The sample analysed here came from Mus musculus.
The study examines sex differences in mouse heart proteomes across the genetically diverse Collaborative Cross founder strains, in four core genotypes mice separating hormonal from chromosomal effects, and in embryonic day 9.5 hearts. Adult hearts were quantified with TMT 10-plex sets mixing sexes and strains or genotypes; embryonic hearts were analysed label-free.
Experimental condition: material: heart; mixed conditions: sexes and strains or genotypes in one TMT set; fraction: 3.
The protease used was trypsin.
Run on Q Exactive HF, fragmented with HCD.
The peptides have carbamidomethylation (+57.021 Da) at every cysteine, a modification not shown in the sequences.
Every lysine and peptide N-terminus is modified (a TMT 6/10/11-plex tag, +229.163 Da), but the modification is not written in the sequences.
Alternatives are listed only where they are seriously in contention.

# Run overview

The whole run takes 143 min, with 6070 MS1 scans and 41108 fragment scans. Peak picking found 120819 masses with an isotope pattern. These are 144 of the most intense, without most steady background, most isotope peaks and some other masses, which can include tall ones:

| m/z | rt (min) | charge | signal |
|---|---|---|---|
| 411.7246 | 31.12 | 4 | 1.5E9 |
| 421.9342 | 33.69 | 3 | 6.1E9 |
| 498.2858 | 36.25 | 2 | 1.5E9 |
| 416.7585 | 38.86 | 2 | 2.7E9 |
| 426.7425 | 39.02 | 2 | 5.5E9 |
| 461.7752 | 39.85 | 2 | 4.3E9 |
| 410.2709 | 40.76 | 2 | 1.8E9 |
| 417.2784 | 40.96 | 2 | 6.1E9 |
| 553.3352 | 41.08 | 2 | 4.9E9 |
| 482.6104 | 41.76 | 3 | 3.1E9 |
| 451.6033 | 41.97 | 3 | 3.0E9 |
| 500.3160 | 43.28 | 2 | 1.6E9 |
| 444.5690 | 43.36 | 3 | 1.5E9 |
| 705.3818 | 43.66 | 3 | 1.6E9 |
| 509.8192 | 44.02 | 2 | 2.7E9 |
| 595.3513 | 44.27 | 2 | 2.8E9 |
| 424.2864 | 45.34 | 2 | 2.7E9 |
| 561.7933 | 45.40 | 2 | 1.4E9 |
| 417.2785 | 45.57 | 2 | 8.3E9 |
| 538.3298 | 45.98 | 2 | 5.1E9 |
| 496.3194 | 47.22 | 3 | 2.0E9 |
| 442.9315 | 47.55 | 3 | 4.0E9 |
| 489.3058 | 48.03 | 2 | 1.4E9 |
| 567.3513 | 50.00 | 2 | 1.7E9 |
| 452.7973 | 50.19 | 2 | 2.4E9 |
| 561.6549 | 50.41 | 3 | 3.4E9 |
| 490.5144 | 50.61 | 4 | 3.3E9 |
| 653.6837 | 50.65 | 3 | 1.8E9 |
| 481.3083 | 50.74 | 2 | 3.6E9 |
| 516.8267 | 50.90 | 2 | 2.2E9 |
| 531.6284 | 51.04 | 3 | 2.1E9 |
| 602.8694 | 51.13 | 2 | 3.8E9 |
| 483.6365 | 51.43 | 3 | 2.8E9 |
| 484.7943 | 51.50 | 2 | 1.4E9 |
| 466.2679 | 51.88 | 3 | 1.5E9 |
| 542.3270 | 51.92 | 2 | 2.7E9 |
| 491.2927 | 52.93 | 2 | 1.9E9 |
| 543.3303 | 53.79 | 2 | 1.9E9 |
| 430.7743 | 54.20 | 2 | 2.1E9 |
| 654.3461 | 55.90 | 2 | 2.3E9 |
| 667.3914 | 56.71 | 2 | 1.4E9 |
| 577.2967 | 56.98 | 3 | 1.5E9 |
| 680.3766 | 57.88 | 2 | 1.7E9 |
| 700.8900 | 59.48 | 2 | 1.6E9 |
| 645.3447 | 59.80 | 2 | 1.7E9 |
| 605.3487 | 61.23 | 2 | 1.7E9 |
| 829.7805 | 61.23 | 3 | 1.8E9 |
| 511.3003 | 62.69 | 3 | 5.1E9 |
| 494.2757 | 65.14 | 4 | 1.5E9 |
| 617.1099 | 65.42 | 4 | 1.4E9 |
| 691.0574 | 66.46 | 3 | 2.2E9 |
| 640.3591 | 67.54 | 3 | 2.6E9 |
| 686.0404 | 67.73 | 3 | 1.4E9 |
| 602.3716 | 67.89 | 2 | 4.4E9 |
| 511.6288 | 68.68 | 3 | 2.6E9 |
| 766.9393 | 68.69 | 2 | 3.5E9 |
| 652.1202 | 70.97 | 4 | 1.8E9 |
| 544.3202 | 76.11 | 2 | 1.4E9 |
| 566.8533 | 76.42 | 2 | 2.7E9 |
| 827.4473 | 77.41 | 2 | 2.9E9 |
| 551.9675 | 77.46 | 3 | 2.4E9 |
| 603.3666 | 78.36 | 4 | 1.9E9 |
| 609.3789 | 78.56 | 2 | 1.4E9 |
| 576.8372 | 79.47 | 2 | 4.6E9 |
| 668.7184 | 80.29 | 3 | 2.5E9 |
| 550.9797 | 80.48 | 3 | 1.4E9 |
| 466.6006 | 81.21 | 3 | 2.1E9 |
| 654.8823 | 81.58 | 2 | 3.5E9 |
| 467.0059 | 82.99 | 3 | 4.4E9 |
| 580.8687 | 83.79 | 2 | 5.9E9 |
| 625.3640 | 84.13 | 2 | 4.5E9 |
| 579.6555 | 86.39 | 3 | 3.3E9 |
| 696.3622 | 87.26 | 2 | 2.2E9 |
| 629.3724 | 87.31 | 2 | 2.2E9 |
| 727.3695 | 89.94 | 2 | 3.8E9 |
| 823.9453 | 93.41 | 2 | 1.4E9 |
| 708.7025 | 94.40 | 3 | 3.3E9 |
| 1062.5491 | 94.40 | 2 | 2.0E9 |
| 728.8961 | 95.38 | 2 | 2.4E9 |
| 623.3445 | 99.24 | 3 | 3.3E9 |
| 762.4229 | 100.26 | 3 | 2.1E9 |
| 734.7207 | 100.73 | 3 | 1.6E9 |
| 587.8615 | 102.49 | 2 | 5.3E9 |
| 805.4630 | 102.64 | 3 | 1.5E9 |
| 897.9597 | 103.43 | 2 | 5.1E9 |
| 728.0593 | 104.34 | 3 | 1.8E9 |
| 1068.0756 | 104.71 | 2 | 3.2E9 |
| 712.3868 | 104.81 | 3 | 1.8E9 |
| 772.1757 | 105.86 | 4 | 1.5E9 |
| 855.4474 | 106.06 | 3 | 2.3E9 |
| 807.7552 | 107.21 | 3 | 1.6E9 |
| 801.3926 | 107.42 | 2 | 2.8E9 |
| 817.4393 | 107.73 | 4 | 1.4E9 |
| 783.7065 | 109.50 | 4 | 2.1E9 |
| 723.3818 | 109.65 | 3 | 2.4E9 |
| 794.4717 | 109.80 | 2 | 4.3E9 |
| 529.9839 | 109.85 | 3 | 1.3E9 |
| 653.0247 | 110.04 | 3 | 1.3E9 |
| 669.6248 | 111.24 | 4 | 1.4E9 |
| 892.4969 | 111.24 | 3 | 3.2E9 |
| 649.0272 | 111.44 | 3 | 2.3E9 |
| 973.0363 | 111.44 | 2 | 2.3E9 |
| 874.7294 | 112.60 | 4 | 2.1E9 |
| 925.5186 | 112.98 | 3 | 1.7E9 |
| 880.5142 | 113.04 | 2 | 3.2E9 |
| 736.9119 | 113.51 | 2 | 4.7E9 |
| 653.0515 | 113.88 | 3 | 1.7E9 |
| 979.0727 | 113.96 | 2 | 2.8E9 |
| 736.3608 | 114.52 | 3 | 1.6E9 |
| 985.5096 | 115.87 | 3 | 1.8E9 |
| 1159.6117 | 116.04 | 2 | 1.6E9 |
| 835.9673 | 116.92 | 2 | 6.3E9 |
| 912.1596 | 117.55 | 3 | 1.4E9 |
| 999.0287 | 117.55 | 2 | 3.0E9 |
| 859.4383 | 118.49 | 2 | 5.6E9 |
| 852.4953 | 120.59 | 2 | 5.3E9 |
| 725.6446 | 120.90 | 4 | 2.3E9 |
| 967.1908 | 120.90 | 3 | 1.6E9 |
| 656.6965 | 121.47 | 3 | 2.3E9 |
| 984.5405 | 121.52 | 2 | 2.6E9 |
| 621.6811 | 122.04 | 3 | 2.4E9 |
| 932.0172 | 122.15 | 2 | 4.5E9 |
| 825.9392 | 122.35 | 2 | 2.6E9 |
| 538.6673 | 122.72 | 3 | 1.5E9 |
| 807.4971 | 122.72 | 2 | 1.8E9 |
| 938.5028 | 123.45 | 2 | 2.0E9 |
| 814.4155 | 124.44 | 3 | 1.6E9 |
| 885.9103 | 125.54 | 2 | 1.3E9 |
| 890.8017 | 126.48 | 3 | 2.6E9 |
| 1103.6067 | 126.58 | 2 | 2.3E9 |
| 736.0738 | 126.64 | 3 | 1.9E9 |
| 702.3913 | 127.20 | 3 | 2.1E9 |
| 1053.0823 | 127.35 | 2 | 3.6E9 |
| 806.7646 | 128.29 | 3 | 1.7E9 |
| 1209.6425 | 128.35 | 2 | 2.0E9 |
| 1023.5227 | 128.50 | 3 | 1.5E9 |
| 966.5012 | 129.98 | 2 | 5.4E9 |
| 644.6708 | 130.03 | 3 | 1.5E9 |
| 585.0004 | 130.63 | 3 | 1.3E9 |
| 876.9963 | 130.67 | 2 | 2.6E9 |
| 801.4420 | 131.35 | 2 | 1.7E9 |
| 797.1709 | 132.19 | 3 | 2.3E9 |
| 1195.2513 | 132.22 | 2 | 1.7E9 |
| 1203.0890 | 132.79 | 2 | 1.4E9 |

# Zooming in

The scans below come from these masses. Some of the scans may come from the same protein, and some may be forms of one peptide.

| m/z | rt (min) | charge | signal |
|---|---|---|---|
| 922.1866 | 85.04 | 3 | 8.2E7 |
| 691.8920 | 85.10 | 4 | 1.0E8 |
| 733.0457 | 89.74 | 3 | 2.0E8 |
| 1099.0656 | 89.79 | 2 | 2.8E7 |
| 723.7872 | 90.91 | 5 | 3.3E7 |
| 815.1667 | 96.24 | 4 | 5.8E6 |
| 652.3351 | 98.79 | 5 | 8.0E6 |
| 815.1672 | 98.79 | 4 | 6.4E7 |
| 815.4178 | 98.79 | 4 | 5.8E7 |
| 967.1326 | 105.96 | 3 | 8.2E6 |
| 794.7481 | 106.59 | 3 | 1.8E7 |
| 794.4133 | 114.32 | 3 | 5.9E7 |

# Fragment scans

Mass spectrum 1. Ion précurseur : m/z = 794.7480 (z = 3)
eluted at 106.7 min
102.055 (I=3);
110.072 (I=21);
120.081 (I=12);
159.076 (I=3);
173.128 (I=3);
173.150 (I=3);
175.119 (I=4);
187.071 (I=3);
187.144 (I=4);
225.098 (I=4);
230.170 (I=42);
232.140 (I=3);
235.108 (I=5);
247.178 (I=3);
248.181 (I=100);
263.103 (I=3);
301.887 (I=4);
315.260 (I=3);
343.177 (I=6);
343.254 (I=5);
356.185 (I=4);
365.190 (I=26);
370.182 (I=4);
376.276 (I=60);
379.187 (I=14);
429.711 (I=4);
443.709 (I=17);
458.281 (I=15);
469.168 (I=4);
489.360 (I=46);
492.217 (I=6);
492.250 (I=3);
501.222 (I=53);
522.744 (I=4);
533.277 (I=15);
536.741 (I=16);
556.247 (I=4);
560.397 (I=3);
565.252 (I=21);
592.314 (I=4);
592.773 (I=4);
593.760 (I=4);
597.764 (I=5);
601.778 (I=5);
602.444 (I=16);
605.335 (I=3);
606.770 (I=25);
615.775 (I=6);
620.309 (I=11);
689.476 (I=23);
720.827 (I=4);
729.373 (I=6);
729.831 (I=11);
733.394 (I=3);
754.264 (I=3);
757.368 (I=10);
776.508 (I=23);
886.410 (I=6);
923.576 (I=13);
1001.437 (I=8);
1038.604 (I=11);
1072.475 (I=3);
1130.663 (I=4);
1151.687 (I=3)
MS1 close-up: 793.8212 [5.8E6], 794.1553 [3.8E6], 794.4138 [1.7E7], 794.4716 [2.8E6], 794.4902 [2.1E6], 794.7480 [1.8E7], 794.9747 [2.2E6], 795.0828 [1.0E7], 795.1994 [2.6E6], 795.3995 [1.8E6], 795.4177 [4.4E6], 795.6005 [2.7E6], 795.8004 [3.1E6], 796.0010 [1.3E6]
Ranked matches:
* TSDSHEDAGTLDFSSLLK as its M+1 isotope (almost certain, 99%)
Marked peaks:
102.055 (I=3) = imm(E);
110.072 (I=21) = imm(H);
120.081 (I=12) = imm(F);
159.076 (I=3) = internal GT;
173.128 (I=3) = ?;
173.150 (I=3) = ?;
175.119 (I=4) = ?;
187.071 (I=3) = internal DA;
187.144 (I=4) = ?;
225.098 (I=4) = internal SH;
230.170 (I=42) = cleaved tag;
232.140 (I=3) = ?;
235.108 (I=5) = internal FS;
247.178 (I=3) = ?;
248.181 (I=100) = ?;
263.103 (I=3) = internal DF;
301.887 (I=4) = ?;
315.260 (I=3) = ?;
343.177 (I=6) = ?;
343.254 (I=5) = ?;
356.185 (I=4) = ?;
365.190 (I=26) = ?;
370.182 (I=4) = b5-H2O²⁺;
376.276 (I=60) = y1;
379.187 (I=14) = b5²⁺;
429.711 (I=4) = ?;
443.709 (I=17) = b6²⁺;
458.281 (I=15) = ?;
469.168 (I=4) = internal DSHE;
489.360 (I=46) = y2;
492.217 (I=6) = b7-H2O²⁺;
492.250 (I=3) = ?;
501.222 (I=53) = b7²⁺;
522.744 (I=4) = ?;
533.277 (I=15) = b3;
536.741 (I=16) = b8²⁺;
556.247 (I=4) = b9-H2O²⁺;
560.397 (I=3) = ?;
565.252 (I=21) = b9²⁺;
592.314 (I=4) = a4;
592.773 (I=4) = ?;
593.760 (I=4) = ?;
597.764 (I=5) = ?;
601.778 (I=5) = ?;
602.444 (I=16) = y3;
605.335 (I=3) = ?;
606.770 (I=25) = b10-H2O²⁺;
615.775 (I=6) = b10²⁺;
620.309 (I=11) = b4;
689.476 (I=23) = y4;
720.827 (I=4) = b12-H2O²⁺;
729.373 (I=6) = a5;
729.831 (I=11) = b12²⁺;
733.394 (I=3) = ?;
754.264 (I=3) = ?;
757.368 (I=10) = b5;
776.508 (I=23) = y5;
886.410 (I=6) = b6;
923.576 (I=13) = y6;
1001.437 (I=8) = b7;
1038.604 (I=11) = y7;
1072.475 (I=3) = b8;
1130.663 (I=4) = ?;
1151.687 (I=3) = y8

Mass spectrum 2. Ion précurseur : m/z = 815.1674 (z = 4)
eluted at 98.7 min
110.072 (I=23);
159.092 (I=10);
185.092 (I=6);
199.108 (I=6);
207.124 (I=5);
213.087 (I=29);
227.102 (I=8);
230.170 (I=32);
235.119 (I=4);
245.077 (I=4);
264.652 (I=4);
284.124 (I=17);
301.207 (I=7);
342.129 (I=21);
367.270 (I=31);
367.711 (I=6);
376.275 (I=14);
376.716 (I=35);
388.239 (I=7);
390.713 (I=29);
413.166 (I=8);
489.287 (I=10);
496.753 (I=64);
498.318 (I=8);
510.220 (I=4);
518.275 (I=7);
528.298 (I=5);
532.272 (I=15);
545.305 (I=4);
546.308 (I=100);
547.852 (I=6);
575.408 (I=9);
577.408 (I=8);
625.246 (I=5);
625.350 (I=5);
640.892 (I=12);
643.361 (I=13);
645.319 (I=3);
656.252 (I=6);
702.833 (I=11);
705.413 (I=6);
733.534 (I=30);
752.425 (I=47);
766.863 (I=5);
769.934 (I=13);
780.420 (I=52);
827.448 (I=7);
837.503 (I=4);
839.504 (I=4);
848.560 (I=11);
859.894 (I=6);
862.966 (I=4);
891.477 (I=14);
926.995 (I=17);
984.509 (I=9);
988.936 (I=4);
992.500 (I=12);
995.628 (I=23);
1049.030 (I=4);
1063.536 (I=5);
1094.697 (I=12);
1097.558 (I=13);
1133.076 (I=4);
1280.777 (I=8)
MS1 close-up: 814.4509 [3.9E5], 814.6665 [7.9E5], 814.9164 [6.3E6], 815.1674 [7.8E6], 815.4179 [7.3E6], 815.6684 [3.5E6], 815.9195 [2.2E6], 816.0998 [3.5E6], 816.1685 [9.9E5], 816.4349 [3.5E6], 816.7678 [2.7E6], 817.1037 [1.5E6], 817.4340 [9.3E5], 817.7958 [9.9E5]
Ranked matches:
* ASTGPHPDAPEDAGADEEWVFDKK as its M+1 isotope (almost certain, 99%)
Marked peaks:
110.072 (I=23) = imm(H);
159.092 (I=10) = imm(W);
185.092 (I=6) = internal PD-CO;
199.108 (I=6) = internal PE-CO;
207.124 (I=5) = internal PH-CO;
213.087 (I=29) = internal PD;
227.102 (I=8) = internal PE;
230.170 (I=32) = cleaved tag;
235.119 (I=4) = internal PH;
245.077 (I=4) = internal ED;
264.652 (I=4) = ?;
284.124 (I=17) = internal PDA;
301.207 (I=7) = b1;
342.129 (I=21) = internal PED;
367.270 (I=31) = y2²⁺;
367.711 (I=6) = ?;
376.275 (I=14) = y1;
376.716 (I=35) = ?;
388.239 (I=7) = b2;
390.713 (I=29) = b6²⁺;
413.166 (I=8) = internal DAPE;
489.287 (I=10) = b3;
496.753 (I=64) = b8²⁺;
498.318 (I=8) = y4²⁺;
510.220 (I=4) = internal PDAPE;
518.275 (I=7) = ?;
528.298 (I=5) = b4-H2O;
532.272 (I=15) = b9²⁺;
545.305 (I=4) = ?;
546.308 (I=100) = b4;
547.852 (I=6) = y5²⁺;
575.408 (I=9) = ?;
577.408 (I=8) = ?;
625.246 (I=5) = internal PDAPED;
625.350 (I=5) = b5-H2O;
640.892 (I=12) = y6²⁺;
643.361 (I=13) = b5;
645.319 (I=3) = b11²⁺;
656.252 (I=6) = ?;
702.833 (I=11) = b12²⁺;
705.413 (I=6) = y7²⁺;
733.534 (I=30) = y2;
752.425 (I=47) = a6;
766.863 (I=5) = b14²⁺;
769.934 (I=13) = y8²⁺;
780.420 (I=52) = b6;
827.448 (I=7) = y9²⁺;
837.503 (I=4) = ?;
839.504 (I=4) = ?;
848.560 (I=11) = y3;
859.894 (I=6) = b16²⁺;
862.966 (I=4) = y10²⁺;
891.477 (I=14) = y11²⁺;
926.995 (I=17) = y12²⁺;
984.509 (I=9) = y13²⁺;
988.936 (I=4) = b18²⁺;
992.500 (I=12) = b8;
995.628 (I=23) = y4;
1049.030 (I=4) = y14²⁺;
1063.536 (I=5) = b9;
1094.697 (I=12) = y5;
1097.558 (I=13) = y15²⁺;
1133.076 (I=4) = y16²⁺;
1280.777 (I=8) = y6

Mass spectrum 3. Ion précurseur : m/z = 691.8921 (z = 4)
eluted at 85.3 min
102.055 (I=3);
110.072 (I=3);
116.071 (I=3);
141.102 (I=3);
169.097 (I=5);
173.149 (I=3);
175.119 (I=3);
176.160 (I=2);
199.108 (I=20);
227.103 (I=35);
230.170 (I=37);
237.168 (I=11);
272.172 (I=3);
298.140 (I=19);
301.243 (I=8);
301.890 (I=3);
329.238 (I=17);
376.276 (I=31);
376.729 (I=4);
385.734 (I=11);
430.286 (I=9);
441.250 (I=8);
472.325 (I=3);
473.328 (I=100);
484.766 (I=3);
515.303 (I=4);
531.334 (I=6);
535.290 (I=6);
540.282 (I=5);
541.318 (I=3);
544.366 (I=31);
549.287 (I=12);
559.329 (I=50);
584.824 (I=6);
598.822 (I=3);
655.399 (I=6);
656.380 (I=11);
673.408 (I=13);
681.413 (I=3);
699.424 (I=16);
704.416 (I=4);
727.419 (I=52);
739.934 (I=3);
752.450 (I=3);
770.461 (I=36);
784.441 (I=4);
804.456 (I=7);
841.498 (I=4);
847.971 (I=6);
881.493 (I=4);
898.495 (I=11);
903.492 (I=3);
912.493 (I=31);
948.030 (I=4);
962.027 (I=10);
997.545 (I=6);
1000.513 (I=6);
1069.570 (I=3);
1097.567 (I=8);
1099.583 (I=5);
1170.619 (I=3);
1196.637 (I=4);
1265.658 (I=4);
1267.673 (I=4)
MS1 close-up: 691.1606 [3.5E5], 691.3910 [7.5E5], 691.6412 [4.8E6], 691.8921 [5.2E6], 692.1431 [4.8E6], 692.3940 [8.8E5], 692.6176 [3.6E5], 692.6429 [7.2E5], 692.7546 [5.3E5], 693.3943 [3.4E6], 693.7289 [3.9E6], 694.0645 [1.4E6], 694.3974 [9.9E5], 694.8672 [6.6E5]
Ranked matches:
* VTEPAPPEKAESEVAPEAPK as its M+1 isotope (almost certain, 99%)
Marked peaks:
102.055 (I=3) = imm(E);
110.072 (I=3) = ?;
116.071 (I=3) = ?;
141.102 (I=3) = internal PA-CO;
169.097 (I=5) = internal PA;
173.149 (I=3) = ?;
175.119 (I=3) = ?;
176.160 (I=2) = ?;
199.108 (I=20) = internal EP-CO;
227.103 (I=35) = internal EP;
230.170 (I=37) = cleaved tag;
237.168 (I=11) = y2²⁺;
272.172 (I=3) = ?;
298.140 (I=19) = internal EPA;
301.243 (I=8) = a1;
301.890 (I=3) = ?;
329.238 (I=17) = b1;
376.276 (I=31) = y1;
376.729 (I=4) = y5-H2O²⁺;
385.734 (I=11) = y5²⁺;
430.286 (I=9) = b2;
441.250 (I=8) = ?;
472.325 (I=3) = ?;
473.328 (I=100) = y2;
484.766 (I=3) = ?;
515.303 (I=4) = ?;
531.334 (I=6) = a3;
535.290 (I=6) = ?;
540.282 (I=5) = ?;
541.318 (I=3) = b3-H2O;
544.366 (I=31) = y3;
549.287 (I=12) = ?;
559.329 (I=50) = b3;
584.824 (I=6) = ?;
598.822 (I=3) = ?;
655.399 (I=6) = y4-H2O;
656.380 (I=11) = b4;
673.408 (I=13) = y4;
681.413 (I=3) = internal PPEK;
699.424 (I=16) = a5;
704.416 (I=4) = b9²⁺;
727.419 (I=52) = b5;
739.934 (I=3) = b10²⁺;
752.450 (I=3) = y5-H2O;
770.461 (I=36) = y5;
784.441 (I=4) = internal PEKAE;
804.456 (I=7) = b11²⁺;
841.498 (I=4) = y6;
847.971 (I=6) = b12²⁺;
881.493 (I=4) = internal PPEKAE;
898.495 (I=11) = ?;
903.492 (I=3) = b13-H2O²⁺;
912.493 (I=31) = b13²⁺;
948.030 (I=4) = ?;
962.027 (I=10) = b14²⁺;
997.545 (I=6) = b15²⁺;
1000.513 (I=6) = ?;
1069.570 (I=3) = ?;
1097.567 (I=8) = ?;
1099.583 (I=5) = ?;
1170.619 (I=3) = ?;
1196.637 (I=4) = ?;
1265.658 (I=4) = ?;
1267.673 (I=4) = y10-H2O

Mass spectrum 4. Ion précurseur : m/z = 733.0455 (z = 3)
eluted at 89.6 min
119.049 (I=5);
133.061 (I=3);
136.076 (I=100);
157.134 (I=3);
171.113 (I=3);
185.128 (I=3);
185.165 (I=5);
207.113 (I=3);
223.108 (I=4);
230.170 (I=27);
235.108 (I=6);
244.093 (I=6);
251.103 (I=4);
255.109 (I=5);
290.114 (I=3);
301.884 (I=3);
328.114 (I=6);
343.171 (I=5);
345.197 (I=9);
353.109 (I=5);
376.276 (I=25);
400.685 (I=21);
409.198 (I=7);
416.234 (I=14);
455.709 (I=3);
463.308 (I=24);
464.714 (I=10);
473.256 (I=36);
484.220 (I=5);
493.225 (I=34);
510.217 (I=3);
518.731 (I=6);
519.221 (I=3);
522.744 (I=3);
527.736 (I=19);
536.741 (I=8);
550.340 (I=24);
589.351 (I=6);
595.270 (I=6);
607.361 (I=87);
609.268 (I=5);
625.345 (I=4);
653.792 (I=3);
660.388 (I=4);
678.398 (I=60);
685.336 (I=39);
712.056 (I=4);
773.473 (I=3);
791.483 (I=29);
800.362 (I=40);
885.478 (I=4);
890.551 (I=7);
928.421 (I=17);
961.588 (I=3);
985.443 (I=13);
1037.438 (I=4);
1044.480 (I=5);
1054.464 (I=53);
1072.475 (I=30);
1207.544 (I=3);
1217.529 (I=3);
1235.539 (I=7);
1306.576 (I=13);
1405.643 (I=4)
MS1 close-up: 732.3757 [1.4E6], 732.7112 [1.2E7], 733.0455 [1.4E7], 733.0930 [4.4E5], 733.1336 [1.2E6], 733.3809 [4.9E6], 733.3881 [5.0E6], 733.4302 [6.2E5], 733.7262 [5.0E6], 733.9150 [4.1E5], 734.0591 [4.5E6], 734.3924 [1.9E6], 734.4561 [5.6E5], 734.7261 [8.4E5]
Ranked matches:
* DAGPDDQGSYAVIAGSSK as its M+1 isotope (almost certain, 99%)
Marked peaks:
119.049 (I=5) = ?;
133.061 (I=3) = ?;
136.076 (I=100) = imm(Y);
157.134 (I=3) = internal IA-CO;
171.113 (I=3) = internal AV;
185.128 (I=3) = internal IA;
185.165 (I=5) = ?;
207.113 (I=3) = internal YA-CO;
223.108 (I=4) = internal SY-CO;
230.170 (I=27) = cleaved tag;
235.108 (I=6) = internal YA;
244.093 (I=6) = internal DQ;
251.103 (I=4) = internal SY;
255.109 (I=5) = ?;
290.114 (I=3) = ?;
301.884 (I=3) = ?;
328.114 (I=6) = internal PDD;
343.171 (I=5) = ?;
345.197 (I=9) = b1;
353.109 (I=5) = ?;
376.276 (I=25) = y1;
400.685 (I=21) = ?;
409.198 (I=7) = ?;
416.234 (I=14) = b2;
455.709 (I=3) = ?;
463.308 (I=24) = y2;
464.714 (I=10) = ?;
473.256 (I=36) = b3;
484.220 (I=5) = ?;
493.225 (I=34) = ?;
510.217 (I=3) = ?;
518.731 (I=6) = ?;
519.221 (I=3) = ?;
522.744 (I=3) = ?;
527.736 (I=19) = ?;
536.741 (I=8) = ?;
550.340 (I=24) = y3;
589.351 (I=6) = y4-H2O;
595.270 (I=6) = ?;
607.361 (I=87) = y4;
609.268 (I=5) = ?;
625.345 (I=4) = ?;
653.792 (I=3) = ?;
660.388 (I=4) = y5-H2O;
678.398 (I=60) = y5;
685.336 (I=39) = b5;
712.056 (I=4) = ?;
773.473 (I=3) = y6-H2O;
791.483 (I=29) = y6;
800.362 (I=40) = b6;
885.478 (I=4) = ?;
890.551 (I=7) = y7;
928.421 (I=17) = b7;
961.588 (I=3) = y8;
985.443 (I=13) = b8;
1037.438 (I=4) = ?;
1044.480 (I=5) = a9;
1054.464 (I=53) = b9-H2O;
1072.475 (I=30) = b9;
1207.544 (I=3) = a10;
1217.529 (I=3) = b10-H2O;
1235.539 (I=7) = b10;
1306.576 (I=13) = b11;
1405.643 (I=4) = b12

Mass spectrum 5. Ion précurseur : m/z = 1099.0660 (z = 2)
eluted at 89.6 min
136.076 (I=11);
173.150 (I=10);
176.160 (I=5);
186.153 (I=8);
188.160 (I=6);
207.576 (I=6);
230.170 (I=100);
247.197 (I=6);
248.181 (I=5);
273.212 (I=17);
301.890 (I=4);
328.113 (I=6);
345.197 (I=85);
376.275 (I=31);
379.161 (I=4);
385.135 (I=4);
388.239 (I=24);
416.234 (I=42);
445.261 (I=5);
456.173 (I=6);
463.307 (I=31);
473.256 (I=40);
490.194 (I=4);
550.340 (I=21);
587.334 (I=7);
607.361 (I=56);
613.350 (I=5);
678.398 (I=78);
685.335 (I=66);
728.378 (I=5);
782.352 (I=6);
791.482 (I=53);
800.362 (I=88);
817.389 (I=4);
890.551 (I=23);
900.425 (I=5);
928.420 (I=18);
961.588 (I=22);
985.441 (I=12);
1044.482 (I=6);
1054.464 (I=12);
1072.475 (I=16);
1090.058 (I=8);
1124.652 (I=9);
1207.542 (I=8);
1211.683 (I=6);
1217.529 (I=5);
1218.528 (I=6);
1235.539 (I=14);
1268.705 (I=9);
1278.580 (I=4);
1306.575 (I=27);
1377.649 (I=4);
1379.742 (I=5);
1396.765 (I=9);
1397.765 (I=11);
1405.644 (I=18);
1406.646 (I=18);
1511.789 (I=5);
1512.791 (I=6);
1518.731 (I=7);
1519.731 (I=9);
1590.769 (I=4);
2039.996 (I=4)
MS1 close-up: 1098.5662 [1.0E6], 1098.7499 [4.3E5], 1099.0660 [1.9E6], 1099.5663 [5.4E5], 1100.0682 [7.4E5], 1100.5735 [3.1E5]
Ranked matches:
* DAGPDDQGSYAVIAGSSK as its M+1 isotope (almost certain, 99%)
Marked peaks:
136.076 (I=11) = imm(Y);
173.150 (I=10) = ?;
176.160 (I=5) = ?;
186.153 (I=8) = ?;
188.160 (I=6) = ?;
207.576 (I=6) = ?;
230.170 (I=100) = cleaved tag;
247.197 (I=6) = ?;
248.181 (I=5) = ?;
273.212 (I=17) = ?;
301.890 (I=4) = ?;
328.113 (I=6) = internal PDD;
345.197 (I=85) = b1;
376.275 (I=31) = y1;
379.161 (I=4) = internal GSYA;
385.135 (I=4) = internal GPDD;
388.239 (I=24) = a2;
416.234 (I=42) = b2;
445.261 (I=5) = a3;
456.173 (I=6) = internal PDDQ;
463.307 (I=31) = y2;
473.256 (I=40) = b3;
490.194 (I=4) = ?;
550.340 (I=21) = y3;
587.334 (I=7) = ?;
607.361 (I=56) = y4;
613.350 (I=5) = ?;
678.398 (I=78) = y5;
685.335 (I=66) = b5;
728.378 (I=5) = ?;
782.352 (I=6) = b6-H2O;
791.482 (I=53) = y6;
800.362 (I=88) = b6;
817.389 (I=4) = ?;
890.551 (I=23) = y7;
900.425 (I=5) = a7;
928.420 (I=18) = b7;
961.588 (I=22) = y8;
985.441 (I=12) = b8;
1044.482 (I=6) = a9;
1054.464 (I=12) = b9-H2O;
1072.475 (I=16) = b9;
1090.058 (I=8) = precursor-NH3²⁺;
1124.652 (I=9) = y9;
1207.542 (I=8) = a10;
1211.683 (I=6) = y10;
1217.529 (I=5) = b10-H2O;
1218.528 (I=6) = b10-H2O iso1;
1235.539 (I=14) = b10;
1268.705 (I=9) = y11;
1278.580 (I=4) = a11;
1306.575 (I=27) = b11;
1377.649 (I=4) = a12;
1379.742 (I=5) = y12-NH3;
1396.765 (I=9) = y12;
1397.765 (I=11) = y12 iso1;
1405.644 (I=18) = b12;
1406.646 (I=18) = b12 iso1;
1511.789 (I=5) = y13;
1512.791 (I=6) = y13 iso1;
1518.731 (I=7) = b13;
1519.731 (I=9) = b13 iso1;
1590.769 (I=4) = ?;
2039.996 (I=4) = ?

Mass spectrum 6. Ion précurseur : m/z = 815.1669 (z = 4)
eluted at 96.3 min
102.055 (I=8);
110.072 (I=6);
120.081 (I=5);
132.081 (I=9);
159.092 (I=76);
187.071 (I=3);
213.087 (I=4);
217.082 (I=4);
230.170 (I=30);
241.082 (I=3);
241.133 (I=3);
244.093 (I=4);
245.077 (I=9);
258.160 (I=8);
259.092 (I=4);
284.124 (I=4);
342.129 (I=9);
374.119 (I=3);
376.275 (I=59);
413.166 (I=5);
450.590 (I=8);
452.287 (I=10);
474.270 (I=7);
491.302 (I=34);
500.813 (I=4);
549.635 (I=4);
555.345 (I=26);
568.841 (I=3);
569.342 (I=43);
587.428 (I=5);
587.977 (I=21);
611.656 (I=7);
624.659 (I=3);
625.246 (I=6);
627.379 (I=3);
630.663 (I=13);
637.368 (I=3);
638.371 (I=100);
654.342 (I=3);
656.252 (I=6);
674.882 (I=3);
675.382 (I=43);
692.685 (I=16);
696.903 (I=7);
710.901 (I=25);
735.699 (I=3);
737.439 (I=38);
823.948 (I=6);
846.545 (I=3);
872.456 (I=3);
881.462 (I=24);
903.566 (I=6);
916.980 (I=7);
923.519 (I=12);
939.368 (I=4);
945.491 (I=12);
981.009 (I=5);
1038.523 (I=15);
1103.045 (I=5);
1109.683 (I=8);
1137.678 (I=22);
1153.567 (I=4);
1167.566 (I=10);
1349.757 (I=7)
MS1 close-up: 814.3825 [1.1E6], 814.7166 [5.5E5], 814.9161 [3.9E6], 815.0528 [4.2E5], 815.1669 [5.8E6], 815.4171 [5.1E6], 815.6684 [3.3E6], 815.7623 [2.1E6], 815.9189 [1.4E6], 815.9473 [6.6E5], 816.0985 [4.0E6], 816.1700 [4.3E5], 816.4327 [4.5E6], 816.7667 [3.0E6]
Ranked matches:
* KASTGPHPDAPEDAGADEEWVFDK as its M+1 isotope (almost certain, 99%)
Marked peaks:
102.055 (I=8) = imm(E);
110.072 (I=6) = imm(H);
120.081 (I=5) = imm(F);
132.081 (I=9) = ?;
159.092 (I=76) = imm(W);
187.071 (I=3) = internal DA;
213.087 (I=4) = internal PD;
217.082 (I=4) = internal ED-CO;
230.170 (I=30) = cleaved tag;
241.082 (I=3) = internal EE-H2O;
241.133 (I=3) = ?;
244.093 (I=4) = internal DAG;
245.077 (I=9) = internal ED;
258.160 (I=8) = ?;
259.092 (I=4) = internal EE;
284.124 (I=4) = internal PDA;
342.129 (I=9) = internal PED;
374.119 (I=3) = internal DEE;
376.275 (I=59) = y1;
413.166 (I=5) = internal DAPE;
450.590 (I=8) = b9³⁺;
452.287 (I=10) = b5²⁺;
474.270 (I=7) = b10³⁺;
491.302 (I=34) = y2;
500.813 (I=4) = b6²⁺;
549.635 (I=4) = b12³⁺;
555.345 (I=26) = ?;
568.841 (I=3) = ?;
569.342 (I=43) = b7²⁺;
587.428 (I=5) = b1;
587.977 (I=21) = b13³⁺;
611.656 (I=7) = b14³⁺;
624.659 (I=3) = ?;
625.246 (I=6) = internal PDAPED;
627.379 (I=3) = ?;
630.663 (I=13) = b15³⁺;
637.368 (I=3) = ?;
638.371 (I=100) = y3;
654.342 (I=3) = b16³⁺;
656.252 (I=6) = ?;
674.882 (I=3) = ?;
675.382 (I=43) = b9²⁺;
692.685 (I=16) = b17³⁺;
696.903 (I=7) = ?;
710.901 (I=25) = b10²⁺;
735.699 (I=3) = b18³⁺;
737.439 (I=38) = y4;
823.948 (I=6) = b12²⁺;
846.545 (I=3) = b4;
872.456 (I=3) = b13-H2O²⁺;
881.462 (I=24) = b13²⁺;
903.566 (I=6) = b5;
916.980 (I=7) = b14²⁺;
923.519 (I=12) = y5;
939.368 (I=4) = ?;
945.491 (I=12) = b15²⁺;
981.009 (I=5) = b16²⁺;
1038.523 (I=15) = b17²⁺;
1103.045 (I=5) = b18²⁺;
1109.683 (I=8) = a7;
1137.678 (I=22) = b7;
1153.567 (I=4) = ?;
1167.566 (I=10) = b19²⁺;
1349.757 (I=7) = b9

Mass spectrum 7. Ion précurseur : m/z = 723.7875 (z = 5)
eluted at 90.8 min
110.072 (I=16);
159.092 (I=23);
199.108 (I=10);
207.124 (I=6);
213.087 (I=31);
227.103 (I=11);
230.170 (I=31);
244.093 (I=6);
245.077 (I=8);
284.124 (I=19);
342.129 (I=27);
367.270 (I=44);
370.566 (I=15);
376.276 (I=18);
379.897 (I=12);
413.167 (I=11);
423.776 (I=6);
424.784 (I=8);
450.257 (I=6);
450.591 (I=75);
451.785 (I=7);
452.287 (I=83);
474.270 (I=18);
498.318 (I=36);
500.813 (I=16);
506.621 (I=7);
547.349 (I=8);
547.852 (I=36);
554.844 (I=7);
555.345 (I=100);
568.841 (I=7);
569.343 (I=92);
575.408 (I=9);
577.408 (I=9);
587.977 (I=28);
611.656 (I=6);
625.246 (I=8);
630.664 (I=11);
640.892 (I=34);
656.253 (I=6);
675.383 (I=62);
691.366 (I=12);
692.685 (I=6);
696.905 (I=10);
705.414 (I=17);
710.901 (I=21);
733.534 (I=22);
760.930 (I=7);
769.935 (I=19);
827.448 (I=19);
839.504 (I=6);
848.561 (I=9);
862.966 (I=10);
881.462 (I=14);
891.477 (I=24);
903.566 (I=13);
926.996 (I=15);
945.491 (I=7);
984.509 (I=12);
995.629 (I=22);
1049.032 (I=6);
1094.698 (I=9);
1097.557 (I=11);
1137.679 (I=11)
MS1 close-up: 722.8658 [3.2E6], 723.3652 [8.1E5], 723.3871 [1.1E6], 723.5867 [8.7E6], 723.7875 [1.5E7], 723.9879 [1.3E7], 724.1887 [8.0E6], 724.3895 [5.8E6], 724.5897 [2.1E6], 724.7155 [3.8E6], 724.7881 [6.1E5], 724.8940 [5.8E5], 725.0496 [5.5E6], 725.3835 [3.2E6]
Ranked matches:
* KASTGPHPDAPEDAGADEEWVFDKK as its M+1 isotope (almost certain, 98%)
Marked peaks:
110.072 (I=16) = imm(H);
159.092 (I=23) = imm(W);
199.108 (I=10) = internal PE-CO;
207.124 (I=6) = ?;
213.087 (I=31) = internal PD;
227.103 (I=11) = internal PE;
230.170 (I=31) = cleaved tag;
244.093 (I=6) = internal DAG;
245.077 (I=8) = internal ED;
284.124 (I=19) = internal PDA;
342.129 (I=27) = internal PED;
367.270 (I=44) = y2²⁺;
370.566 (I=15) = ?;
376.276 (I=18) = y1;
379.897 (I=12) = b7³⁺;
413.167 (I=11) = internal DAPE;
423.776 (I=6) = b4²⁺;
424.784 (I=8) = y3²⁺;
450.257 (I=6) = ?;
450.591 (I=75) = b9³⁺;
451.785 (I=7) = ?;
452.287 (I=83) = b5²⁺;
474.270 (I=18) = b10³⁺;
498.318 (I=36) = y4²⁺;
500.813 (I=16) = b6²⁺;
506.621 (I=7) = b11³⁺;
547.349 (I=8) = ?;
547.852 (I=36) = y5²⁺;
554.844 (I=7) = ?;
555.345 (I=100) = ?;
568.841 (I=7) = ?;
569.343 (I=92) = b7²⁺;
575.408 (I=9) = ?;
577.408 (I=9) = ?;
587.977 (I=28) = b13³⁺;
611.656 (I=6) = b14³⁺;
625.246 (I=8) = internal PDAPED;
630.664 (I=11) = b15³⁺;
640.892 (I=34) = y6²⁺;
656.253 (I=6) = ?;
675.383 (I=62) = b9²⁺;
691.366 (I=12) = ?;
692.685 (I=6) = b17³⁺;
696.905 (I=10) = y7-NH3²⁺;
705.414 (I=17) = y7²⁺;
710.901 (I=21) = b10²⁺;
733.534 (I=22) = y2;
760.930 (I=7) = y8-H2O²⁺;
769.935 (I=19) = y8²⁺;
827.448 (I=19) = y9²⁺;
839.504 (I=6) = ?;
848.561 (I=9) = y3;
862.966 (I=10) = y10²⁺;
881.462 (I=14) = b13²⁺;
891.477 (I=24) = y11²⁺;
903.566 (I=13) = b5;
926.996 (I=15) = y12²⁺;
945.491 (I=7) = b15²⁺;
984.509 (I=12) = y13²⁺;
995.629 (I=22) = y4;
1049.032 (I=6) = y14²⁺;
1094.698 (I=9) = y5;
1097.557 (I=11) = y15²⁺;
1137.679 (I=11) = b7

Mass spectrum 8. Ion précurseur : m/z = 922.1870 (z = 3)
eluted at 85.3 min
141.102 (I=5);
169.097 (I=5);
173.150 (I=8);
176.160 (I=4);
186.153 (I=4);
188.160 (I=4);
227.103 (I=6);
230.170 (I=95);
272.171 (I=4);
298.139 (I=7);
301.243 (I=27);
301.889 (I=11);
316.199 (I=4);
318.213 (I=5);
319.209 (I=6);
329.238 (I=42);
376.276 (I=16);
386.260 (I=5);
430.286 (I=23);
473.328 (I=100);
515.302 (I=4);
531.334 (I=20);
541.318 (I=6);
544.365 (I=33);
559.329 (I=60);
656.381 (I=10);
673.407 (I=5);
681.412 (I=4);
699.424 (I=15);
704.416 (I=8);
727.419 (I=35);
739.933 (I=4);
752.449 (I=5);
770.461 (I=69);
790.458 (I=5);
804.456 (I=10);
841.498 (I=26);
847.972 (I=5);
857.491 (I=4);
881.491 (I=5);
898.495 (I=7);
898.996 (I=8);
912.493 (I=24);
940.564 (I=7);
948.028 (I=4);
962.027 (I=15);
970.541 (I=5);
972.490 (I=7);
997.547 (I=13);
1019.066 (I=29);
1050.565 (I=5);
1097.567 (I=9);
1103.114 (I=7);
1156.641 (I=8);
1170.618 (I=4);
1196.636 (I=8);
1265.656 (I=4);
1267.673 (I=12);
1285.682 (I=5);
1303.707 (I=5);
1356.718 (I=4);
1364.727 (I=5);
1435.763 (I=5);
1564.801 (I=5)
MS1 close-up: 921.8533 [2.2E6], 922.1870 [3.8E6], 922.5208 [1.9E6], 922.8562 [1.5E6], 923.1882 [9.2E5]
Ranked matches:
* VTEPAPPEKAESEVAPEAPK as its M+1 isotope (almost certain, 99%)
Marked peaks:
141.102 (I=5) = internal PA-CO;
169.097 (I=5) = internal PA;
173.150 (I=8) = ?;
176.160 (I=4) = ?;
186.153 (I=4) = ?;
188.160 (I=4) = ?;
227.103 (I=6) = internal EP;
230.170 (I=95) = cleaved tag;
272.171 (I=4) = ?;
298.139 (I=7) = internal EPA;
301.243 (I=27) = a1;
301.889 (I=11) = ?;
316.199 (I=4) = ?;
318.213 (I=5) = ?;
319.209 (I=6) = ?;
329.238 (I=42) = b1;
376.276 (I=16) = y1;
386.260 (I=5) = ?;
430.286 (I=23) = b2;
473.328 (I=100) = y2;
515.302 (I=4) = ?;
531.334 (I=20) = a3;
541.318 (I=6) = b3-H2O;
544.365 (I=33) = y3;
559.329 (I=60) = b3;
656.381 (I=10) = b4;
673.407 (I=5) = y4;
681.412 (I=4) = internal PPEK;
699.424 (I=15) = a5;
704.416 (I=8) = b9²⁺;
727.419 (I=35) = b5;
739.933 (I=4) = b10²⁺;
752.449 (I=5) = y5-H2O;
770.461 (I=69) = y5;
790.458 (I=5) = ?;
804.456 (I=10) = b11²⁺;
841.498 (I=26) = y6;
847.972 (I=5) = b12²⁺;
857.491 (I=4) = y12²⁺;
881.491 (I=5) = internal PPEKAE;
898.495 (I=7) = ?;
898.996 (I=8) = ?;
912.493 (I=24) = b13²⁺;
940.564 (I=7) = y7;
948.028 (I=4) = ?;
962.027 (I=15) = b14²⁺;
970.541 (I=5) = y14²⁺;
972.490 (I=7) = ?;
997.547 (I=13) = b15²⁺;
1019.066 (I=29) = y15²⁺;
1050.565 (I=5) = b8;
1097.567 (I=9) = ?;
1103.114 (I=7) = y17²⁺;
1156.641 (I=8) = y9;
1170.618 (I=4) = ?;
1196.636 (I=8) = ?;
1265.656 (I=4) = ?;
1267.673 (I=12) = y10-H2O;
1285.682 (I=5) = y10;
1303.707 (I=5) = ?;
1356.718 (I=4) = y11;
1364.727 (I=5) = ?;
1435.763 (I=5) = ?;
1564.801 (I=5) = ?

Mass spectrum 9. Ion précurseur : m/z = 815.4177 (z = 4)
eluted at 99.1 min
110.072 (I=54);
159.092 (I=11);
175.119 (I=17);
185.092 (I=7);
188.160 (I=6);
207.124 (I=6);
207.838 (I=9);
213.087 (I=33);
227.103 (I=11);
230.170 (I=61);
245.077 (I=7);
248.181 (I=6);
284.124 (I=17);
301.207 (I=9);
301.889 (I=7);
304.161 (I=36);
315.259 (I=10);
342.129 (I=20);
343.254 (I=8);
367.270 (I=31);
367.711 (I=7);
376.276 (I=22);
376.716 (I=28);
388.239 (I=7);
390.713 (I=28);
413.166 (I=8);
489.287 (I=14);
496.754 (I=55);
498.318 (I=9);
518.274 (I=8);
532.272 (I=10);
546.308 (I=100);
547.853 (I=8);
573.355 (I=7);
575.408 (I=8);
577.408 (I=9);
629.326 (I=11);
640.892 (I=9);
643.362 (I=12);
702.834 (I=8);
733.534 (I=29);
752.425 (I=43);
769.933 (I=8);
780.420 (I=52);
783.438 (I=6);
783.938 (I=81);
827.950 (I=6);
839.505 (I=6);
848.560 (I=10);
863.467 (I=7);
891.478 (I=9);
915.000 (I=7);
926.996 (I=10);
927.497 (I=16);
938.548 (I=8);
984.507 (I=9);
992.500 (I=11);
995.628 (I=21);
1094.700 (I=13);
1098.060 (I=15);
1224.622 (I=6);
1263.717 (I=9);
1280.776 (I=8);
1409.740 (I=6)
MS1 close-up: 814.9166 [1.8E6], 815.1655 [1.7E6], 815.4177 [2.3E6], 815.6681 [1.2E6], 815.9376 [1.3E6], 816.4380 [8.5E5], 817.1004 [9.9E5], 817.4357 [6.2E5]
Ranked matches:
* ASTGPHPDAPEDAGADEEWVFDKK as its M+2 isotope (almost certain, 99%)
Marked peaks:
110.072 (I=54) = imm(H);
159.092 (I=11) = imm(W);
175.119 (I=17) = ?;
185.092 (I=7) = internal PD-CO;
188.160 (I=6) = ?;
207.124 (I=6) = ?;
207.838 (I=9) = ?;
213.087 (I=33) = internal PD;
227.103 (I=11) = internal PE;
230.170 (I=61) = cleaved tag;
245.077 (I=7) = internal ED;
248.181 (I=6) = ?;
284.124 (I=17) = internal PDA;
301.207 (I=9) = b1;
301.889 (I=7) = ?;
304.161 (I=36) = ?;
315.259 (I=10) = ?;
342.129 (I=20) = internal PED;
343.254 (I=8) = ?;
367.270 (I=31) = y2²⁺;
367.711 (I=7) = ?;
376.276 (I=22) = y1;
376.716 (I=28) = ?;
388.239 (I=7) = b2;
390.713 (I=28) = b6²⁺;
413.166 (I=8) = internal DAPE;
489.287 (I=14) = b3;
496.754 (I=55) = b8²⁺;
498.318 (I=9) = y4²⁺;
518.274 (I=8) = ?;
532.272 (I=10) = b9²⁺;
546.308 (I=100) = b4;
547.853 (I=8) = y5²⁺;
573.355 (I=7) = ?;
575.408 (I=8) = ?;
577.408 (I=9) = ?;
629.326 (I=11) = ?;
640.892 (I=9) = y6²⁺;
643.362 (I=12) = b5;
702.834 (I=8) = b12²⁺;
733.534 (I=29) = y2;
752.425 (I=43) = a6;
769.933 (I=8) = y8²⁺;
780.420 (I=52) = b6;
783.438 (I=6) = ?;
783.938 (I=81) = ?;
827.950 (I=6) = ?;
839.505 (I=6) = ?;
848.560 (I=10) = y3;
863.467 (I=7) = ?;
891.478 (I=9) = y11²⁺;
915.000 (I=7) = ?;
926.996 (I=10) = y12²⁺;
927.497 (I=16) = y12²⁺ iso1;
938.548 (I=8) = ?;
984.507 (I=9) = y13²⁺;
992.500 (I=11) = b8;
995.628 (I=21) = y4;
1094.700 (I=13) = y5;
1098.060 (I=15) = ?;
1224.622 (I=6) = ?;
1263.717 (I=9) = ?;
1280.776 (I=8) = y6;
1409.740 (I=6) = ?

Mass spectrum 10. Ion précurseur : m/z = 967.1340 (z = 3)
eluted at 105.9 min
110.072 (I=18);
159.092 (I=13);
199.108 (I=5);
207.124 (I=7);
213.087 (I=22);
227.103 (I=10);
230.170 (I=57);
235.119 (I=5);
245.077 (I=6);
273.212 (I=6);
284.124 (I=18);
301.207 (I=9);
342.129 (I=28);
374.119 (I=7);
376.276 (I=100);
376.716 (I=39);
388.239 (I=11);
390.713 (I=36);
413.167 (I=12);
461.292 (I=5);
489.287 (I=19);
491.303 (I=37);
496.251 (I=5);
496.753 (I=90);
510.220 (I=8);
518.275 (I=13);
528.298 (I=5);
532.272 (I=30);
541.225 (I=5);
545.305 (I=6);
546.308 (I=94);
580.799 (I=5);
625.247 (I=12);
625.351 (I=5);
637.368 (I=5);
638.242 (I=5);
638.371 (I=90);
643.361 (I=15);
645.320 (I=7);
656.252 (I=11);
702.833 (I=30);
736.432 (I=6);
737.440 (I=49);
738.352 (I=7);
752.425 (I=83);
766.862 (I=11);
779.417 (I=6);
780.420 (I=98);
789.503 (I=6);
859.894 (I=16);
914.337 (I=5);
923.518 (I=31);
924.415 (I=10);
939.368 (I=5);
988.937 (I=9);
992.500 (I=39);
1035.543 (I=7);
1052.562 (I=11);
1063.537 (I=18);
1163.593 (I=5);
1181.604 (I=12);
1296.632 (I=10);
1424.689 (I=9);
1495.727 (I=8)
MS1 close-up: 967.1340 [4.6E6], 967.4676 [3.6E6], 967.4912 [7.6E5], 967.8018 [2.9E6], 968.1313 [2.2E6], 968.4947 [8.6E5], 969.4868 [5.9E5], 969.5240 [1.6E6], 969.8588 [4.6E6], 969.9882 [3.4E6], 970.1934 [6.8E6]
Ranked matches:
* ASTGPHPDAPEDAGADEEWVFDK (almost certain, 99%)
Marked peaks:
110.072 (I=18) = imm(H);
159.092 (I=13) = imm(W);
199.108 (I=5) = internal PE-CO;
207.124 (I=7) = internal PH-CO;
213.087 (I=22) = internal PD;
227.103 (I=10) = internal PE;
230.170 (I=57) = cleaved tag;
235.119 (I=5) = internal PH;
245.077 (I=6) = internal ED;
273.212 (I=6) = a1;
284.124 (I=18) = internal PDA;
301.207 (I=9) = b1;
342.129 (I=28) = internal PED;
374.119 (I=7) = internal DEE;
376.276 (I=100) = y1;
376.716 (I=39) = ?;
388.239 (I=11) = b2;
390.713 (I=36) = b6²⁺;
413.167 (I=12) = internal DAPE;
461.292 (I=5) = a3;
489.287 (I=19) = b3;
491.303 (I=37) = y2;
496.251 (I=5) = ?;
496.753 (I=90) = b8²⁺;
510.220 (I=8) = internal PDAPE;
518.275 (I=13) = y6-NH3²⁺;
528.298 (I=5) = b4-H2O;
532.272 (I=30) = b9²⁺;
541.225 (I=5) = internal PEDAGA;
545.305 (I=6) = ?;
546.308 (I=94) = b4;
580.799 (I=5) = b10²⁺;
625.247 (I=12) = internal PDAPED;
625.351 (I=5) = b5-H2O;
637.368 (I=5) = ?;
638.242 (I=5) = ?;
638.371 (I=90) = y3;
643.361 (I=15) = b5;
645.320 (I=7) = b11²⁺;
656.252 (I=11) = ?;
702.833 (I=30) = b12²⁺;
736.432 (I=6) = ?;
737.440 (I=49) = y4;
738.352 (I=7) = b13²⁺;
752.425 (I=83) = a6;
766.862 (I=11) = b14²⁺;
779.417 (I=6) = ?;
780.420 (I=98) = b6;
789.503 (I=6) = ?;
859.894 (I=16) = b16²⁺;
914.337 (I=5) = ?;
923.518 (I=31) = y5;
924.415 (I=10) = b17²⁺;
939.368 (I=5) = ?;
988.937 (I=9) = b18²⁺;
992.500 (I=39) = b8;
1035.543 (I=7) = y6-NH3;
1052.562 (I=11) = y6;
1063.537 (I=18) = b9;
1163.593 (I=5) = y7-H2O;
1181.604 (I=12) = y7;
1296.632 (I=10) = y8;
1424.689 (I=9) = y10;
1495.727 (I=8) = y11

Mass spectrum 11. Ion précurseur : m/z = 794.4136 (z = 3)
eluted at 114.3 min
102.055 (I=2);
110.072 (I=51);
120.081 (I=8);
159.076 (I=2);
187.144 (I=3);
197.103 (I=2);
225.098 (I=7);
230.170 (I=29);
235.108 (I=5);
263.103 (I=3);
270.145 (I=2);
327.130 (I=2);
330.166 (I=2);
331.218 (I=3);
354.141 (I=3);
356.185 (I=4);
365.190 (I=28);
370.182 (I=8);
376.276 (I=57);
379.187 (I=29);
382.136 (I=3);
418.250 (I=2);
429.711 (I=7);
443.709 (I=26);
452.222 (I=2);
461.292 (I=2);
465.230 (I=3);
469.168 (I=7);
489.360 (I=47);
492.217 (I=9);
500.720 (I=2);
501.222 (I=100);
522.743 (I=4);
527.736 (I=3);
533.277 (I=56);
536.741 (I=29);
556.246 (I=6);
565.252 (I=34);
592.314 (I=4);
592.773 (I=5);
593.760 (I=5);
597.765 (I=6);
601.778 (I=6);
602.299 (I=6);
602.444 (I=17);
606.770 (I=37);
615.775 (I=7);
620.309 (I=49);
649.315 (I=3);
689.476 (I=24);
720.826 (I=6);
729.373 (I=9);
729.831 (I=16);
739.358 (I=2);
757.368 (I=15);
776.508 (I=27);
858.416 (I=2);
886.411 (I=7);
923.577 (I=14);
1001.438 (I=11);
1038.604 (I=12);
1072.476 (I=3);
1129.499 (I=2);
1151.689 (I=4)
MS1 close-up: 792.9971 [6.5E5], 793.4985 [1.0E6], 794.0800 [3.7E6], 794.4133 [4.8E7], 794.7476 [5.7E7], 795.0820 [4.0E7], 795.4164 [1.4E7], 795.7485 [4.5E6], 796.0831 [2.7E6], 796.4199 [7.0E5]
Ranked matches:
* TSDSHEDAGTLDFSSLLK (almost certain, 99%)
Marked peaks:
102.055 (I=2) = imm(E);
110.072 (I=51) = imm(H);
120.081 (I=8) = imm(F);
159.076 (I=2) = internal GT;
187.144 (I=3) = ?;
197.103 (I=2) = internal SH-CO;
225.098 (I=7) = internal SH;
230.170 (I=29) = cleaved tag;
235.108 (I=5) = internal FS;
263.103 (I=3) = internal DF;
270.145 (I=2) = ?;
327.130 (I=2) = ?;
330.166 (I=2) = internal TLD;
331.218 (I=3) = b1;
354.141 (I=3) = internal SHE;
356.185 (I=4) = ?;
365.190 (I=28) = ?;
370.182 (I=8) = b5-H2O²⁺;
376.276 (I=57) = y1;
379.187 (I=29) = b5²⁺;
382.136 (I=3) = internal HED;
418.250 (I=2) = b2;
429.711 (I=7) = ?;
443.709 (I=26) = b6²⁺;
452.222 (I=2) = ?;
461.292 (I=2) = ?;
465.230 (I=3) = ?;
469.168 (I=7) = internal DSHE;
489.360 (I=47) = y2;
492.217 (I=9) = b7-H2O²⁺;
500.720 (I=2) = ?;
501.222 (I=100) = b7²⁺;
522.743 (I=4) = ?;
527.736 (I=3) = b8-H2O²⁺;
533.277 (I=56) = b3;
536.741 (I=29) = b8²⁺;
556.246 (I=6) = b9-H2O²⁺;
565.252 (I=34) = b9²⁺;
592.314 (I=4) = a4;
592.773 (I=5) = ?;
593.760 (I=5) = ?;
597.765 (I=6) = ?;
601.778 (I=6) = ?;
602.299 (I=6) = b4-H2O;
602.444 (I=17) = y3;
606.770 (I=37) = b10-H2O²⁺;
615.775 (I=7) = b10²⁺;
620.309 (I=49) = b4;
649.315 (I=3) = ?;
689.476 (I=24) = y4;
720.826 (I=6) = b12-H2O²⁺;
729.373 (I=9) = a5;
729.831 (I=16) = b12²⁺;
739.358 (I=2) = b5-H2O;
757.368 (I=15) = b5;
776.508 (I=27) = y5;
858.416 (I=2) = a6;
886.411 (I=7) = b6;
923.577 (I=14) = y6;
1001.438 (I=11) = b7;
1038.604 (I=12) = y7;
1072.476 (I=3) = b8;
1129.499 (I=2) = b9;
1151.689 (I=4) = y8

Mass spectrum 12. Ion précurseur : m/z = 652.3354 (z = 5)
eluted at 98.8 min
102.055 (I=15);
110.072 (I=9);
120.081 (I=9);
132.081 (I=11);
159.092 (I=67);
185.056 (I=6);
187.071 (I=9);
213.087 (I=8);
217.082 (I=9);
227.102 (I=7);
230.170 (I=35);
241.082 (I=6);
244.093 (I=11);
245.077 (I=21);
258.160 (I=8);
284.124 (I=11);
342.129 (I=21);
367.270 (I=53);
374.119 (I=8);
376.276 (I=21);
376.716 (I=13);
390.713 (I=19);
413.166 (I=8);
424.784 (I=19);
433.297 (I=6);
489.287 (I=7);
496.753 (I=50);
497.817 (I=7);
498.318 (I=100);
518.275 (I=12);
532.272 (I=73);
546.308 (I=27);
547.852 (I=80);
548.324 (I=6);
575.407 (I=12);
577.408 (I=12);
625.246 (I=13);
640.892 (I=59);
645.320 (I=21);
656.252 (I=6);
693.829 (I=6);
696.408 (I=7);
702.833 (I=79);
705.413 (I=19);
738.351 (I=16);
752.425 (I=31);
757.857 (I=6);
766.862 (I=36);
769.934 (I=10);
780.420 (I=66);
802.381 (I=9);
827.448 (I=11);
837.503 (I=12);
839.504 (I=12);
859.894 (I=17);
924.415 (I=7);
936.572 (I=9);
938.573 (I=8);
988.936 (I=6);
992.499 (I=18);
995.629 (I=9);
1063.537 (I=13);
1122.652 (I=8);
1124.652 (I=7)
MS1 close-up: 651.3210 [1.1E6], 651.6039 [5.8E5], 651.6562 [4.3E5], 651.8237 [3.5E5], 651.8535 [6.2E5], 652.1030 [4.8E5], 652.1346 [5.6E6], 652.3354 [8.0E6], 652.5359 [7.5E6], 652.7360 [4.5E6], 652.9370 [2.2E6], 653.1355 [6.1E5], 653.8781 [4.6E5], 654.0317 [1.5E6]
Ranked matches:
* ASTGPHPDAPEDAGADEEWVFDKK as its M+1 isotope (almost certain, 99%)
Marked peaks:
102.055 (I=15) = imm(E);
110.072 (I=9) = imm(H);
120.081 (I=9) = imm(F);
132.081 (I=11) = ?;
159.092 (I=67) = imm(W);
185.056 (I=6) = ?;
187.071 (I=9) = internal DA;
213.087 (I=8) = internal PD;
217.082 (I=9) = internal ED-CO;
227.102 (I=7) = internal PE;
230.170 (I=35) = cleaved tag;
241.082 (I=6) = ?;
244.093 (I=11) = internal DAG;
245.077 (I=21) = internal ED;
258.160 (I=8) = ?;
284.124 (I=11) = internal PDA;
342.129 (I=21) = internal PED;
367.270 (I=53) = y2²⁺;
374.119 (I=8) = internal DEE;
376.276 (I=21) = y1;
376.716 (I=13) = ?;
390.713 (I=19) = b6²⁺;
413.166 (I=8) = internal DAPE;
424.784 (I=19) = y3²⁺;
433.297 (I=6) = ?;
489.287 (I=7) = b3;
496.753 (I=50) = b8²⁺;
497.817 (I=7) = ?;
498.318 (I=100) = y4²⁺;
518.275 (I=12) = ?;
532.272 (I=73) = b9²⁺;
546.308 (I=27) = b4;
547.852 (I=80) = y5²⁺;
548.324 (I=6) = ?;
575.407 (I=12) = ?;
577.408 (I=12) = ?;
625.246 (I=13) = internal PDAPED;
640.892 (I=59) = y6²⁺;
645.320 (I=21) = b11²⁺;
656.252 (I=6) = ?;
693.829 (I=6) = b12-H2O²⁺;
696.408 (I=7) = y7-H2O²⁺;
702.833 (I=79) = b12²⁺;
705.413 (I=19) = y7²⁺;
738.351 (I=16) = b13²⁺;
752.425 (I=31) = a6;
757.857 (I=6) = b14-H2O²⁺;
766.862 (I=36) = b14²⁺;
769.934 (I=10) = y8²⁺;
780.420 (I=66) = b6;
802.381 (I=9) = b15²⁺;
827.448 (I=11) = y9²⁺;
837.503 (I=12) = ?;
839.504 (I=12) = ?;
859.894 (I=17) = b16²⁺;
924.415 (I=7) = b17²⁺;
936.572 (I=9) = ?;
938.573 (I=8) = ?;
988.936 (I=6) = b18²⁺;
992.499 (I=18) = b8;
995.629 (I=9) = y4;
1063.537 (I=13) = b9;
1122.652 (I=8) = ?;
1124.652 (I=7) = ?

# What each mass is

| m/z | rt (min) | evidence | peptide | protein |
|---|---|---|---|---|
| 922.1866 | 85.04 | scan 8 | VTEPAPPEKAESEVAPEAPK as its M+1 isotope | a variant or close relative of Mybpc3 |
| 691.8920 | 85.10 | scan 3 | VTEPAPPEKAESEVAPEAPK as its M+1 isotope | a variant or close relative of Mybpc3 |
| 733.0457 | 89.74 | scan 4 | DAGPDDQGSYAVIAGSSK as its M+1 isotope | a variant or close relative of Mybpc3 |
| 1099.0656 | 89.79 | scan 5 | DAGPDDQGSYAVIAGSSK as its M+1 isotope | a variant or close relative of Mybpc3 |
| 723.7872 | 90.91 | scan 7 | KASTGPHPDAPEDAGADEEWVFDKK as its M+1 isotope | a variant or close relative of Mybpc3 |
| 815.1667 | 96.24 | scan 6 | KASTGPHPDAPEDAGADEEWVFDK as its M+1 isotope | a variant or close relative of Mybpc3 |
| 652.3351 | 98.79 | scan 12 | ASTGPHPDAPEDAGADEEWVFDKK as its M+1 isotope | a variant or close relative of Mybpc3 |
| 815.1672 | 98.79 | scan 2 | ASTGPHPDAPEDAGADEEWVFDKK as its M+1 isotope | a variant or close relative of Mybpc3 |
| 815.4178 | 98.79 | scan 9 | ASTGPHPDAPEDAGADEEWVFDKK as its M+2 isotope | a variant or close relative of Mybpc3 |
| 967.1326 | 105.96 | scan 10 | ASTGPHPDAPEDAGADEEWVFDK | a variant or close relative of Mybpc3 |
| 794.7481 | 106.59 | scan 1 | TSDSHEDAGTLDFSSLLK as its M+1 isotope | a variant or close relative of Mybpc3 |
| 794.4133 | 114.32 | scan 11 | TSDSHEDAGTLDFSSLLK | a variant or close relative of Mybpc3 |

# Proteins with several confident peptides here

- Scans 1, 2, 3, 4, 5, 6, 7, 8, 9, 10, 11 and 12: 7 peptides of Myosin-binding protein C, cardiac-type (Mybpc3, O70468) or of its close relatives.